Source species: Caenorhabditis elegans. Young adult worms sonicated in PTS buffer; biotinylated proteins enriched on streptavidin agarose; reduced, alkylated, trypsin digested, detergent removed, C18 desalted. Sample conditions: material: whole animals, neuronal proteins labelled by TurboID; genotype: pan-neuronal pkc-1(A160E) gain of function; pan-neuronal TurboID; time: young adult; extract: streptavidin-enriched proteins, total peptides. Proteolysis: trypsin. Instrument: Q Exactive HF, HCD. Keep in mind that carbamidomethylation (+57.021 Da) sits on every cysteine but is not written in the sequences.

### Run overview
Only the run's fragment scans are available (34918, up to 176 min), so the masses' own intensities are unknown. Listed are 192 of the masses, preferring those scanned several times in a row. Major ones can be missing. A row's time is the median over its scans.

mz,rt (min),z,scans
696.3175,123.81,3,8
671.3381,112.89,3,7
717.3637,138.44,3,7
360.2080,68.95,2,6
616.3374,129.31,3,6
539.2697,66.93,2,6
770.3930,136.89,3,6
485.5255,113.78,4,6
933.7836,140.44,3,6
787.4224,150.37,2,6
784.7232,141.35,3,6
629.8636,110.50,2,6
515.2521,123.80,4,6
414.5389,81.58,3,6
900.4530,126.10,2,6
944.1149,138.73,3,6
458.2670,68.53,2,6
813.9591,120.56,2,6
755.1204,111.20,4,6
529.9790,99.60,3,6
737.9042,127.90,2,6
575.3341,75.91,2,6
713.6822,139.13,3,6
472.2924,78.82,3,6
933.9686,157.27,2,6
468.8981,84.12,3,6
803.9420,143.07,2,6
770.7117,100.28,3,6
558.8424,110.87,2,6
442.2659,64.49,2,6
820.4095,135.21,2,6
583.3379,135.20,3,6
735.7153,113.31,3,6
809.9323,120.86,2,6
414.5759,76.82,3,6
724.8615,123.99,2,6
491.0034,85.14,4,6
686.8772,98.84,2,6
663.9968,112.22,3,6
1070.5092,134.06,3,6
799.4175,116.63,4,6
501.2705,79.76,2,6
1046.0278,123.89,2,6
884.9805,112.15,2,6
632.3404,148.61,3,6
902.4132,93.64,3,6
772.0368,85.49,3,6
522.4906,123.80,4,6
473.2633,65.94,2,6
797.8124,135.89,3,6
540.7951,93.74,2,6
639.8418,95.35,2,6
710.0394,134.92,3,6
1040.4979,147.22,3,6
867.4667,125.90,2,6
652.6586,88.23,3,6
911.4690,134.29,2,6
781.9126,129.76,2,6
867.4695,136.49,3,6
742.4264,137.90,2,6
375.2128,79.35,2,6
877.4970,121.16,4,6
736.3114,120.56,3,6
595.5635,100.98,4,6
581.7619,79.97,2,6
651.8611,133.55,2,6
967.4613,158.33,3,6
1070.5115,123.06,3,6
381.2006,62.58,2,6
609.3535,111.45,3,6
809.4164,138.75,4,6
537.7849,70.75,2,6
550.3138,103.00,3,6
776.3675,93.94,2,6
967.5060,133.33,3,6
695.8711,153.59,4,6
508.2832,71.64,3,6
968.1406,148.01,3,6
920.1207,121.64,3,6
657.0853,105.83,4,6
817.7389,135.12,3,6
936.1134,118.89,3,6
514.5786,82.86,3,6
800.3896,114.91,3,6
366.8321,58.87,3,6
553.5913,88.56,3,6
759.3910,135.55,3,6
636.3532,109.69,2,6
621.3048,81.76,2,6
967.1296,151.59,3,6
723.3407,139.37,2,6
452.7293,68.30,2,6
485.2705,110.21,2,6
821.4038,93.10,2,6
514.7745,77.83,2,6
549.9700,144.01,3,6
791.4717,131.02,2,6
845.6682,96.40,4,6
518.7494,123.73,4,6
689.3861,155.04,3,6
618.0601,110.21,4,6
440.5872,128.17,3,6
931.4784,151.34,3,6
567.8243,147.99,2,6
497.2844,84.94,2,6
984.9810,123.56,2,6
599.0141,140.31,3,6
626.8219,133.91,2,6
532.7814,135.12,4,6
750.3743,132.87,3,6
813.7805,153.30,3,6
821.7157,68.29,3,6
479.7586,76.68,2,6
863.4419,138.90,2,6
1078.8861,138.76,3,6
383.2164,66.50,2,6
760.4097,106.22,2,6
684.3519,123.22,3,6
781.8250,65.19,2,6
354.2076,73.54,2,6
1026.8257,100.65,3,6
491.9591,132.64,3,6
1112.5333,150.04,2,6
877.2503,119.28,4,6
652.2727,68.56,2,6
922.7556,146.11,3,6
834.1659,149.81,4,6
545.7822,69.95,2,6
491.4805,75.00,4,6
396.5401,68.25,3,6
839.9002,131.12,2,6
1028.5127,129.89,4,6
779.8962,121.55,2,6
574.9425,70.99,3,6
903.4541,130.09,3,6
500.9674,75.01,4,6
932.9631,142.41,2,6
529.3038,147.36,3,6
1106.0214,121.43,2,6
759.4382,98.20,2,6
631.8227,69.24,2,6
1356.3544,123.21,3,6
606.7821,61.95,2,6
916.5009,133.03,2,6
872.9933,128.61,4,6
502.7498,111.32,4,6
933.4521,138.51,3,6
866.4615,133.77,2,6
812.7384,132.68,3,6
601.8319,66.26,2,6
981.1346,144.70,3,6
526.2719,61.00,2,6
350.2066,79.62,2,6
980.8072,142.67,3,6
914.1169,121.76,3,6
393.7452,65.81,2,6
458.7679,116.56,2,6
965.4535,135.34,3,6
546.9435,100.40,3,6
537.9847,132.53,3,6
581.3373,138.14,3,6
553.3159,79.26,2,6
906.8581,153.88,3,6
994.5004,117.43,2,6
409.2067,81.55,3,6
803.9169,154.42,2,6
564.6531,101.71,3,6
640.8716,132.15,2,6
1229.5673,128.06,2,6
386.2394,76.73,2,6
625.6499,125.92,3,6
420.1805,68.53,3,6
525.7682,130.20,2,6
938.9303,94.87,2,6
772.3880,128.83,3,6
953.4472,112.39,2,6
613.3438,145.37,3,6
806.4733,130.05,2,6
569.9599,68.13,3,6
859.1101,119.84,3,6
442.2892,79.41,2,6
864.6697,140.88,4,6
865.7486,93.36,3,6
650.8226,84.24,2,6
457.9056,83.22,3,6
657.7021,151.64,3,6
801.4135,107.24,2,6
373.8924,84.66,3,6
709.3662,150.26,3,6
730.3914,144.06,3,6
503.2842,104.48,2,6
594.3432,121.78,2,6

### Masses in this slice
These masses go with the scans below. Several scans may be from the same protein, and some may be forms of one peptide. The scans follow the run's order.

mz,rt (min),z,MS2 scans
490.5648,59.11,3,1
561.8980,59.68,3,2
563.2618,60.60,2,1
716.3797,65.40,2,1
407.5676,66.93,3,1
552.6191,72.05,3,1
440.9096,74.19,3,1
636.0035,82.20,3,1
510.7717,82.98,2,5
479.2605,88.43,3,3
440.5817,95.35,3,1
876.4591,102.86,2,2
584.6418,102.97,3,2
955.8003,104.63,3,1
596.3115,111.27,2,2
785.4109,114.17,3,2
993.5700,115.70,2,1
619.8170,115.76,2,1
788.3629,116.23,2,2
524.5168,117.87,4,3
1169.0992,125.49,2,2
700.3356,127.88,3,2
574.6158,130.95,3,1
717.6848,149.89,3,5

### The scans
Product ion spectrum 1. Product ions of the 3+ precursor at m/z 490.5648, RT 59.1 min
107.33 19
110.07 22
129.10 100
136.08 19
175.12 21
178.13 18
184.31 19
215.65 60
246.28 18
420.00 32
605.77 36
Fragment annotation:
175.12,y1
215.65,y3++
605.77,y10++
136.08,Imm-Y
Assignment: KMYNDASDDVRR
Confidence: 90%
From: SGS domain-containing protein (CELE_D1054.3, Q18949)

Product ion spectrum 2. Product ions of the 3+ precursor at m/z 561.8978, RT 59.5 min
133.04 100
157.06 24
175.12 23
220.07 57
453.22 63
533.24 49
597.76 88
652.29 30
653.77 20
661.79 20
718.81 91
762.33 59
Fragment annotation:
175.12,y1
652.29,y5
453.22,y7++
533.24,y8++
597.76,y9++
661.79,y10++
718.81,y11++
762.33,y12++
133.04,a1
220.07,a2
Assignment: CSNQECPRPGCYR
Confidence: 99%
From: protein-synthesizing GTPase (eif-2gamma, Q95XR0)

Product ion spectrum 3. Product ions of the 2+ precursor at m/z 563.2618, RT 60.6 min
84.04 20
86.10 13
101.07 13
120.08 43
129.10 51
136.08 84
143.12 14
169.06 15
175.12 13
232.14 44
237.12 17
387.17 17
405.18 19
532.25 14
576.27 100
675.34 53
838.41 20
Fragment annotation:
175.12,y1
232.14,y2
576.27,y5
675.34,y6
838.41,y7
169.06,b2-H2O
84.04,Imm-E-H2O
136.08,Imm-Y
Assignment: EGTYVNTEGR
Confidence: 99%
From: NADH-ubiquinone oxidoreductase 75 kDa subunit, mitochondrial (nuo-5, Q9N4Y8)

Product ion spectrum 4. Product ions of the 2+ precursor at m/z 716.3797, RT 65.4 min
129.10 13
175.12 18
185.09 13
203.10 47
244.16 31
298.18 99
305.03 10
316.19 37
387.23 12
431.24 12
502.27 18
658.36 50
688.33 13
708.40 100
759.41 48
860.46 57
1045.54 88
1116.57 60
Fragment annotation:
175.12,y1
431.24,y4
502.27,y5
658.36,y7
759.41,y8
860.46,y9
1045.54,y11
1116.57,y12
203.10,b2
316.19,b3
387.23,b4
185.09,b2-H2O
298.18,b3-H2O
Assignment: TTIAGQTTGVAAGQR
Confidence: 99%
From: Ribosomal protein S11 (mrps-11, Q23155)

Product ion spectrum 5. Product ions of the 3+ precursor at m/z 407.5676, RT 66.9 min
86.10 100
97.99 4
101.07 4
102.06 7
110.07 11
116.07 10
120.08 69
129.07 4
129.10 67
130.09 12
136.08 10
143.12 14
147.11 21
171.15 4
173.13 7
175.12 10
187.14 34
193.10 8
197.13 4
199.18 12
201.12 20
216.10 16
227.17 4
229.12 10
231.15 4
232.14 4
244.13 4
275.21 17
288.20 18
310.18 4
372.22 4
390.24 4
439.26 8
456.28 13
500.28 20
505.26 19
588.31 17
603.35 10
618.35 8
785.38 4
Fragment annotation:
147.11,y1
275.21,y2
390.24,y3
505.26,y4
618.35,y5
456.28,b4
603.35,b5
129.10,y1-H2O
130.09,y1-NH3
372.22,y3-H2O
244.13,y4-H2O++
439.26,b4-NH3
201.12,int(VE-CO)
229.12,int(VE)
86.10,Imm-L/I
102.06,Imm-E
120.08,Imm-F
Assignment: KVEVFIDDKK
Confidence: 99%
From: NADH-ubiquinone oxidoreductase 75 kDa subunit, mitochondrial (nuo-5, Q9N4Y8)

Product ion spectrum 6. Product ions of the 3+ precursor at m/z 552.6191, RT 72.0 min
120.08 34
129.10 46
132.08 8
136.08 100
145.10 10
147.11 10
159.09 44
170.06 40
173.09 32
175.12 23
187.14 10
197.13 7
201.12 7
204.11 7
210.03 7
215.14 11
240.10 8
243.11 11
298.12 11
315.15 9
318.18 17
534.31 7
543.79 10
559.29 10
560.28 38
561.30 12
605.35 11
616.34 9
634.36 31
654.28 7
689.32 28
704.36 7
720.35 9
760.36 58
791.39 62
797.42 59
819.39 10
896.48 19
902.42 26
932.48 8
Fragment annotation:
147.11,y1
318.18,y3
560.28,y5
689.32,y6
760.36,y7
634.36,b6
797.42,b7
896.48,b8
129.10,y1-H2O
616.34,b6-H2O
243.11,int(NQ)
136.08,Imm-Y
Assignment: KGVVYSYVAENQNGK
Confidence: 99%
From: Probable glycylpeptide N-tetradecanoyltransferase (nmt-1, P46548)

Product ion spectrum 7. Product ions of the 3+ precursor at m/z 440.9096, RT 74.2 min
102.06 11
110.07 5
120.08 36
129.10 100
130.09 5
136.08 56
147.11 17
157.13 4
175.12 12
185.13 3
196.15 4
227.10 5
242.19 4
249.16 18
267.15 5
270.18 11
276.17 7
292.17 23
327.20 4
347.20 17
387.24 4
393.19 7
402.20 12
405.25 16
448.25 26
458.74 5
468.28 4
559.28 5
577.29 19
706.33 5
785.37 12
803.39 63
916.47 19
Fragment annotation:
175.12,y1
276.17,y2
347.20,y3
448.25,y4
577.29,y5
706.33,y6
803.39,y7
402.20,y7++
916.47,y8
458.74,y8++
405.25,b3
559.28,y5-H2O
785.37,y7-H2O
393.19,y7-H2O++
387.24,b3-H2O
249.16,a2
227.10,int(PE)
242.19,int(KL)
292.17,int(YK)
468.28,int(KLPE)
102.06,Imm-E
136.08,Imm-Y
Assignment: LYKLPEETATR
Confidence: 99%
From: Probable glycylpeptide N-tetradecanoyltransferase (nmt-1, P46548)

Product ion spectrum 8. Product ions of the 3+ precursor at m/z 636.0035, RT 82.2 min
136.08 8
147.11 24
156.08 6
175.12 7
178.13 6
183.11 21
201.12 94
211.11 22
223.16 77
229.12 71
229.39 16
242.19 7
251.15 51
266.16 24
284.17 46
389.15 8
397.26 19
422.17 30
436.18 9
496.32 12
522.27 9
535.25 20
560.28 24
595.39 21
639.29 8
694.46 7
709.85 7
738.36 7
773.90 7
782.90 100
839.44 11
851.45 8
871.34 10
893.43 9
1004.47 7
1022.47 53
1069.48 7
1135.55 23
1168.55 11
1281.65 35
Fragment annotation:
147.11,y1
284.17,y2
397.26,y3
496.32,y4
595.39,y5
694.46,y6
782.90,y13++
229.12,b2
266.16,y2-H2O
773.90,y13-H2O++
211.11,b2-H2O
201.12,a2
Assignment: EVIPDREEDEVVVIHK
Confidence: 99%
From: Hyaluronan/mRNA-binding protein domain-containing protein (vig-1, H2KYR1)
Another precursor seems to contribute: HIEMQVLCDK, charge 2, m/z 636.81; its peaks: b2 251.15, y3 422.17, b5 639.29, b6 738.36, y7 893.43, y8 1022.47, y9 1135.55

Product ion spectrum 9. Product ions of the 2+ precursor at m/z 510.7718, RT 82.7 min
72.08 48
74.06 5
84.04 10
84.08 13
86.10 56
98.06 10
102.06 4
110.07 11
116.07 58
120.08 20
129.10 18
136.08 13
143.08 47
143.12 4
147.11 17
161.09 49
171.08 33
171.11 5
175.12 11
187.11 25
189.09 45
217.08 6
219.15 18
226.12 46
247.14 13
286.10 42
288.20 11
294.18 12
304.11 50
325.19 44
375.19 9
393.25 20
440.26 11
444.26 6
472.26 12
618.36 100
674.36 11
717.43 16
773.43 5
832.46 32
Fragment annotation:
147.11,y1
294.18,y2
393.25,y3
618.36,y5
717.43,y6
832.46,y7
189.09,b2
304.11,b3
129.10,y1-H2O
171.08,b2-H2O
286.10,b3-H2O
161.09,a2
217.08,int(TD)
219.15,int(VF-CO)
226.12,int(PQ)
247.14,int(VF)
325.19,int(VPQ)
472.26,int(PQVF)
72.08,Imm-V
74.06,Imm-T
84.04,Imm-Q-NH3
84.08,Imm-K-NH3
120.08,Imm-F
Assignment: STDVPQVFK
Confidence: 99%
From: Probable glycylpeptide N-tetradecanoyltransferase (nmt-1, P46548)

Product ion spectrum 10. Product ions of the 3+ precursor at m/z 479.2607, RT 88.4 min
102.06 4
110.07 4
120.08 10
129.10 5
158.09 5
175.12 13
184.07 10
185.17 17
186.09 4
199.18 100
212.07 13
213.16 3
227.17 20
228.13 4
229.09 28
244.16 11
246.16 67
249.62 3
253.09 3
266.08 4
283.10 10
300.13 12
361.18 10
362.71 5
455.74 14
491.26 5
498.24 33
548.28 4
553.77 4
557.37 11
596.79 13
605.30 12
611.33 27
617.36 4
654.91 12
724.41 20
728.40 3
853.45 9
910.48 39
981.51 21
Fragment annotation:
175.12,y1
246.16,y2
361.18,y3
498.24,y4
249.62,y4++
611.33,y5
724.41,y6
362.71,y6++
853.45,y7
910.48,y8
455.74,y8++
981.51,y9
491.26,y9++
548.28,y10++
605.30,y11++
227.17,b2
158.09,y1-NH3
596.79,y11-NH3++
199.18,a2
186.09,int(NA)
228.13,int(IN)
229.09,int(NN)
253.09,int(HD)
300.13,int(NNA)
102.06,Imm-E
110.07,Imm-H
Assignment: LINNAGELLHDAR
Confidence: 99%
From: Thioredoxin domain-containing protein (C35B1.5, O45060)

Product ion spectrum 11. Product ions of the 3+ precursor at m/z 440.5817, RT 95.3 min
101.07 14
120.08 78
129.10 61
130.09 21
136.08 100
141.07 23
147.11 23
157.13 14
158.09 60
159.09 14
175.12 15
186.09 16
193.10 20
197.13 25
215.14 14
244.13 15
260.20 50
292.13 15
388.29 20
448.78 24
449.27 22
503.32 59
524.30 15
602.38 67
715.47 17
Fragment annotation:
147.11,y1
260.20,y2
388.29,y3
503.32,y4
602.38,y5
715.47,y6
186.09,b2
129.10,y1-H2O
130.09,y1-NH3
448.78,y8-H2O++
449.27,y8-NH3++
158.09,a2
244.13,int(DK)
292.13,int(YQ)
101.07,Imm-Q
136.08,Imm-Y
Assignment: NAGYQALVDKLK
Confidence: 99%
From: UBC core domain-containing protein (ubc-20, Q9TZ69)

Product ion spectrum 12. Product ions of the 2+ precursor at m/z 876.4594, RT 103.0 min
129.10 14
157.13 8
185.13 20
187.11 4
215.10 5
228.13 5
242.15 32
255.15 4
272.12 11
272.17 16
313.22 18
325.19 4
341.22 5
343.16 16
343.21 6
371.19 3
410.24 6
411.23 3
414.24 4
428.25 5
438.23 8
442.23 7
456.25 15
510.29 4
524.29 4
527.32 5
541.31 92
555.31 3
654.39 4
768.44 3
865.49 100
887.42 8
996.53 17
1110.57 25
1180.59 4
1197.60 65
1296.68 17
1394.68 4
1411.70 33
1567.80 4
Fragment annotation:
272.17,y2
343.21,y3
541.31,y5
654.39,y6
768.44,y7
865.49,y8
996.53,y9
1110.57,y10
1197.60,y11
1296.68,y12
1411.70,y13
1567.80,y15
185.13,b2
242.15,b3
341.22,b4
456.25,b5
555.31,b6
255.15,y2-NH3
524.29,y5-NH3
1394.68,y13-NH3
438.23,b5-H2O
157.13,a2
313.22,a4
428.25,a5
527.32,a6
187.11,int(VS)
215.10,int(VD)
228.13,int(NI)
272.12,int(GVD)
325.19,int(PNI)
343.16,int(AGVD)
371.19,int(GVDV)
Assignment: LAGVDVSNMPNIPTAPR
Confidence: 99%
From: Probable glycylpeptide N-tetradecanoyltransferase (nmt-1, P46548)

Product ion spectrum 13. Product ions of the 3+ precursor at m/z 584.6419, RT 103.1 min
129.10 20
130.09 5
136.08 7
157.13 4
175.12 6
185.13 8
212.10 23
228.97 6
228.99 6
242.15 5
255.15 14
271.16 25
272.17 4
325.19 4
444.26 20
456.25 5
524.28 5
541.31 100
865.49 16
Same neutral mass as scan 12, in a different charge state and at about the same time. Shared peaks include scan 12's b2, b3, b5, y2, y5 and y8.
Fragment annotation:
175.12,y1
272.17,y2
444.26,y4
541.31,y5
271.16,y5++
865.49,y8
185.13,b2
242.15,b3
456.25,b5
255.15,y2-NH3
524.28,y5-NH3
157.13,a2
212.10,int(PN)
325.19,int(PNI)
Assignment: LAGVDVSNMPNIPTAPR
Confidence: 99%
From: Probable glycylpeptide N-tetradecanoyltransferase (nmt-1, P46548)

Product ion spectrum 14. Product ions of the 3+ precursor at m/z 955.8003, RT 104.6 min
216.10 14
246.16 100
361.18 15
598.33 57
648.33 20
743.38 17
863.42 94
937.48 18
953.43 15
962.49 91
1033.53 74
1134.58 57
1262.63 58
Fragment annotation:
246.16,y2
361.18,y3
648.33,y6
863.42,y8
962.49,y9
1033.53,y10
1134.58,y11
1262.63,y12
743.38,y15-H2O++
216.10,int(NT)
Assignment: IGTGQVETMEGTTGAGIQTAVNTSSIDAR
Confidence: 90%
From: Ribosomal protein S11 (mrps-11, Q23155)

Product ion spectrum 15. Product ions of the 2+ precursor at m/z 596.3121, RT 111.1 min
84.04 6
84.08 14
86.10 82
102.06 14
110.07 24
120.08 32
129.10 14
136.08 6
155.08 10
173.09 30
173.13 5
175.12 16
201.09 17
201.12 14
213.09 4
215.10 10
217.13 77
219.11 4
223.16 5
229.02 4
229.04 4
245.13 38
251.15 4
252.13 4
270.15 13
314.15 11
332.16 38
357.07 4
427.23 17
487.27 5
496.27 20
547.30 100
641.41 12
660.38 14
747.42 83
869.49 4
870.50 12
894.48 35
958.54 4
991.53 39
Fragment annotation:
175.12,y1
547.30,y5
660.38,y6
747.42,y7
894.48,y8
991.53,y9
496.27,y9++
201.09,b2
487.27,y9-H2O++
173.09,a2
270.15,a3
173.13,int(SL-CO)
201.12,int(SL)
217.13,int(PF-CO)
245.13,int(PF)
314.15,int(PFS-H2O)
332.16,int(PFS)
84.04,Imm-E-H2O
86.10,Imm-L/I
102.06,Imm-E
120.08,Imm-F
Assignment: AEPFSLPAGFR
Confidence: 99%
From: Probable glycylpeptide N-tetradecanoyltransferase (nmt-1, P46548)

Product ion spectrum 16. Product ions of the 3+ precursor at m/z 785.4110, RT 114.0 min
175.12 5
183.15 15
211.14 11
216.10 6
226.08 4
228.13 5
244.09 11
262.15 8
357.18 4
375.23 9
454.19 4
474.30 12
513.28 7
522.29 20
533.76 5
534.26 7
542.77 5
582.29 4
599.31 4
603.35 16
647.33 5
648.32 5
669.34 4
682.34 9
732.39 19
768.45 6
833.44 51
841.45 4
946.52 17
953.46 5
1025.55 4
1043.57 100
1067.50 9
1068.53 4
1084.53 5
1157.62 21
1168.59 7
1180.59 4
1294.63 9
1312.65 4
Fragment annotation:
175.12,y1
262.15,y2
375.23,y3
474.30,y4
603.35,y5
732.39,y6
833.44,y7
946.52,y8
1043.57,y9
522.29,y9++
1157.62,y10
244.09,b2
357.18,b3
1084.53,b10
542.77,b10++
599.31,b11++
513.28,y9-H2O++
226.08,b2-H2O
454.19,b4-H2O
582.29,b5-H2O
682.34,b6-NH3
953.46,b9-NH3
1067.50,b10-NH3
533.76,b10-H2O++
534.26,b10-NH3++
1180.59,b11-NH3
1294.63,b12-NH3
647.33,b12-H2O++
216.10,a2
183.15,int(PL-CO)
211.14,int(PL)
228.13,int(NL)
669.34,int(PLTEEV)
Assignment: QDLDKVGVDNLNPLTEEVISR
Confidence: 99%
From: protein-synthesizing GTPase (eif-2gamma, Q95XR0)

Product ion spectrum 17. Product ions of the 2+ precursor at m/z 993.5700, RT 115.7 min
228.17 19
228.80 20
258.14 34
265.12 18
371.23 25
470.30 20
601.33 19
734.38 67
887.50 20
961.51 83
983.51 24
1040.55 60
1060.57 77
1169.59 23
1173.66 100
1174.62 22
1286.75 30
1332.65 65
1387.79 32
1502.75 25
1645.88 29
Fragment annotation:
734.38,y8
961.51,y10
1060.57,y11
1173.66,y12
1286.75,y13
1387.79,y14
1645.88,y16
887.50,y17++
470.30,b4
228.17,int(VK)
258.14,int(KE)
371.23,int(IGSL)
Assignment: LVKEETLLVNIGSLSTGGR
Confidence: 99%
From: protein-synthesizing GTPase (eif-2gamma, Q95XR0)

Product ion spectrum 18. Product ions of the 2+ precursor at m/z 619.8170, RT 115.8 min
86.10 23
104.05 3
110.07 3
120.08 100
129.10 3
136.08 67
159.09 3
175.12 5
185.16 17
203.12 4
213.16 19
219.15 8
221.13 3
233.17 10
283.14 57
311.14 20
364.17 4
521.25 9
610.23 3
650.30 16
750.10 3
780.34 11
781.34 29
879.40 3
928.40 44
Fragment annotation:
364.17,y3
610.23,y5
780.34,y7
879.40,y8
213.16,b2
129.10,y1-H2O
185.16,a2
86.10,Imm-L/I
104.05,Imm-M
120.08,Imm-F
Assignment: VLFVGLMDCGK
Confidence: 99%
From: ADP-ribosylation factor-related protein 1 (CELE_R186.3, Q22013)

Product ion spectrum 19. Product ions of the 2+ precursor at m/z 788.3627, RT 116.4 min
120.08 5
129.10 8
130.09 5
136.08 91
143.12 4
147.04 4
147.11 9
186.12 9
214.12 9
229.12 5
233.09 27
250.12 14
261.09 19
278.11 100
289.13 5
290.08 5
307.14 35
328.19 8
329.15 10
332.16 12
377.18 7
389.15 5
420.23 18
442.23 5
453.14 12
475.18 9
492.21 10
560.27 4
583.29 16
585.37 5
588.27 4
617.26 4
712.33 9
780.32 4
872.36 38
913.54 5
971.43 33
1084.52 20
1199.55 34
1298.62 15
Fragment annotation:
147.11,y1
307.14,y2
420.23,y3
583.29,y4
712.33,y5
872.36,y6
971.43,y7
1084.52,y8
1199.55,y9
1298.62,y10
278.11,b2
377.18,b3
492.21,b4
129.10,y1-H2O
130.09,y1-NH3
289.13,y2-H2O
261.09,b2-NH3
475.18,b4-NH3
588.27,b5-NH3
250.12,a2
186.12,int(NV-CO)
214.12,int(NV)
229.12,int(DL)
290.08,int(CE)
328.19,int(VDL)
329.15,int(NVD)
389.15,int(VCE)
442.23,int(NVDL)
453.14,int(CEY)
136.08,Imm-Y
Assignment: YNVDLVCEYLCK
Confidence: 99%
From: protein-synthesizing GTPase (eif-2gamma, Q95XR0)

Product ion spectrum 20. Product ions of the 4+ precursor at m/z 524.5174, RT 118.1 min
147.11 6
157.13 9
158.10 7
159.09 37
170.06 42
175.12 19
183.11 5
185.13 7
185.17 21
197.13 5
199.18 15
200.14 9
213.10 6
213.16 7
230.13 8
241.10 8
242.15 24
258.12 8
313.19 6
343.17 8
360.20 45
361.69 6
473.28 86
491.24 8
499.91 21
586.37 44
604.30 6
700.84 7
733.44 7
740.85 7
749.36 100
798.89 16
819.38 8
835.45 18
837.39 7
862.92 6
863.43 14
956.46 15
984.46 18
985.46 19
Fragment annotation:
175.12,y1
491.24,y4
700.84,y11++
749.36,y12++
499.91,y12+++
798.89,y13++
862.92,y14++
258.12,b2
740.85,y12-NH3++
230.13,a2
313.19,int(ALQ)
159.09,Imm-W
Assignment: WALQVPGFRPEWHCGVR
Confidence: 90%
From: Probable glycylpeptide N-tetradecanoyltransferase (nmt-1, P46548)
Another precursor seems to contribute: ADRPYFSFLIANR, charge 3, m/z 523.94; its peaks: b3 343.17, y3 360.20, y4 473.28, y5 586.37, y6 733.44, b7 837.39, b8 984.46

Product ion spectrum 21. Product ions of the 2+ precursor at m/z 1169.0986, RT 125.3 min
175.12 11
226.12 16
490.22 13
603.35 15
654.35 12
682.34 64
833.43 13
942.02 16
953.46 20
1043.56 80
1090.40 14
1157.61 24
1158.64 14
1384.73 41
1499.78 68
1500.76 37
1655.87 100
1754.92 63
Against scan 16, this peptide measures about 17.03 Da lighter. Recurring here: that scan's y1, y5, y7, y9 and y10.
Fragment annotation:
175.12,y1
603.35,y5
833.43,y7
1043.56,y9
1157.61,y10
1384.73,y12
1499.78,y13
1655.87,y15
1754.92,y16
942.02,y17++
682.34,b6
953.46,b9
Assignment: (pyro)-QDLDKVGVDNLNPLTEEVISR
Confidence: 99%
From: protein-synthesizing GTPase (eif-2gamma, Q95XR0)

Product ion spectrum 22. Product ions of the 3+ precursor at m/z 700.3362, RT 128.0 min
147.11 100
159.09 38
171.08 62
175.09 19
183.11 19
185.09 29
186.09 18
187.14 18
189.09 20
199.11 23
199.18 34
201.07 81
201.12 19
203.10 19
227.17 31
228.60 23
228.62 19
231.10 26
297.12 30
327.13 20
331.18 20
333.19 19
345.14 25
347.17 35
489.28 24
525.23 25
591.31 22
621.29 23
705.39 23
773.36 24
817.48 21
Fragment annotation: nothing assigned
Assignment: no peptide assigned

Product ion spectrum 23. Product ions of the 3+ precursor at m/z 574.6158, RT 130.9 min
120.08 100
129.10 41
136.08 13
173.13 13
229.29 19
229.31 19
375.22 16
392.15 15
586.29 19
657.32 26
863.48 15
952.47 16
Fragment annotation:
375.22,y3
586.29,b6
657.32,b7
129.10,y1-H2O
120.08,Imm-F
Assignment: GKDDAVALFDEWVEK
Confidence: 60%
From: Thioredoxin domain-containing protein (C35B1.5, O45060), if the peptide is right

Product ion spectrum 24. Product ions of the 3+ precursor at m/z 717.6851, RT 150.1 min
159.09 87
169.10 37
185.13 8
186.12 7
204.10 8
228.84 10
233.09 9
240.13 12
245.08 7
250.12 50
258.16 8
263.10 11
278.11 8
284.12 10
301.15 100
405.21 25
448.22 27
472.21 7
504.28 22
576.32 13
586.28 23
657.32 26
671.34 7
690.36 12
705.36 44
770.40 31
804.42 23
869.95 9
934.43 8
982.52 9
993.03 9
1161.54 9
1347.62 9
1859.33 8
Fragment annotation:
204.10,y2
448.22,y4
576.32,y5
705.36,y6
804.42,y7
186.12,b2
301.15,b3
586.28,b6
657.32,b7
770.40,b8
1161.54,b11
1347.62,b12
169.10,b2-NH3
284.12,b3-NH3
185.13,int(AL)
245.08,int(DE)
263.10,int(FD)
405.21,int(EKF)
504.28,int(VEKF)
159.09,Imm-W
Assignment: GKDDAVALFDEWVEKFPAN
Confidence: 99%
From: Thioredoxin domain-containing protein (C35B1.5, O45060)

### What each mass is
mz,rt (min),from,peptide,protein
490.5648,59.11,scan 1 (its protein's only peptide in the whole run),KMYNDASDDVRR,SGS domain-containing protein (Q18949) (rests on one peptide)
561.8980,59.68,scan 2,CSNQECPRPGCYR,eif-2gamma
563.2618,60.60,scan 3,EGTYVNTEGR,nuo-5
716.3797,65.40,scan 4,TTIAGQTTGVAAGQR,mrps-11
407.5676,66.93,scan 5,KVEVFIDDKK,nuo-5
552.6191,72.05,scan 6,KGVVYSYVAENQNGK,nmt-1
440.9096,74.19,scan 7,LYKLPEETATR,nmt-1
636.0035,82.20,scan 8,EVIPDREEDEVVVIHK,vig-1
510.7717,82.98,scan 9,STDVPQVFK,nmt-1
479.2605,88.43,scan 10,LINNAGELLHDAR,C35B1.5
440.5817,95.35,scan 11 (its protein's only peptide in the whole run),NAGYQALVDKLK,ubc-20 (rests on one peptide)
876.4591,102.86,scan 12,LAGVDVSNMPNIPTAPR,nmt-1
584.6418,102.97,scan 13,LAGVDVSNMPNIPTAPR,nmt-1
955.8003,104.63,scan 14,IGTGQVETMEGTTGAGIQTAVNTSSIDAR,mrps-11
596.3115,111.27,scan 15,AEPFSLPAGFR,nmt-1
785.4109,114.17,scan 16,QDLDKVGVDNLNPLTEEVISR,eif-2gamma
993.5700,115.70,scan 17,LVKEETLLVNIGSLSTGGR,eif-2gamma
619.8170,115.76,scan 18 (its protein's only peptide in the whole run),VLFVGLMDCGK,ADP-ribosylation factor-related protein 1 (Q22013) (rests on one peptide)
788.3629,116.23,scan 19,YNVDLVCEYLCK,eif-2gamma
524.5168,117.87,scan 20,WALQVPGFRPEWHCGVR,nmt-1
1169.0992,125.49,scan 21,(pyro)-QDLDKVGVDNLNPLTEEVISR,eif-2gamma
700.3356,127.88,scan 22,unassigned,-
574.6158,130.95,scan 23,GKDDAVALFDEWVEK (uncertain),"C35B1.5, if the peptide is right"
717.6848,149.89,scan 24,GKDDAVALFDEWVEKFPAN,C35B1.5

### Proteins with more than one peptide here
- Scans 2, 16, 17, 19 and 21: 4 peptides of protein-synthesizing GTPase (eif-2gamma, Q95XR0). These scans cover residues 17-37, 90-102, 229-240 and 397-415 of its 469 residues.
- Scans 3 and 5: 2 peptides of NADH-ubiquinone oxidoreductase 75 kDa subunit, mitochondrial (nuo-5, Q9N4Y8). These scans cover residues 31-40 and 593-602 of its 729 residues.
- Scans 4 and 14: 2 peptides of Ribosomal protein S11 (mrps-11, Q23155). These scans cover residues 50-78 and 138-152 of its 208 residues.
- Scans 6, 7, 9, 12, 13, 15 and 20: 6 peptides of Probable glycylpeptide N-tetradecanoyltransferase (nmt-1, P46548). These scans cover residues 40-56, 100-110, 152-168, 279-289, 296-304 and 333-347 of its 450 residues.
- Scans 10 and 24: 2 peptides of Thioredoxin domain-containing protein (C35B1.5, O45060). These scans cover residues 114-126 and 133-151 of its 151 residues. Scan 23 may belong here too.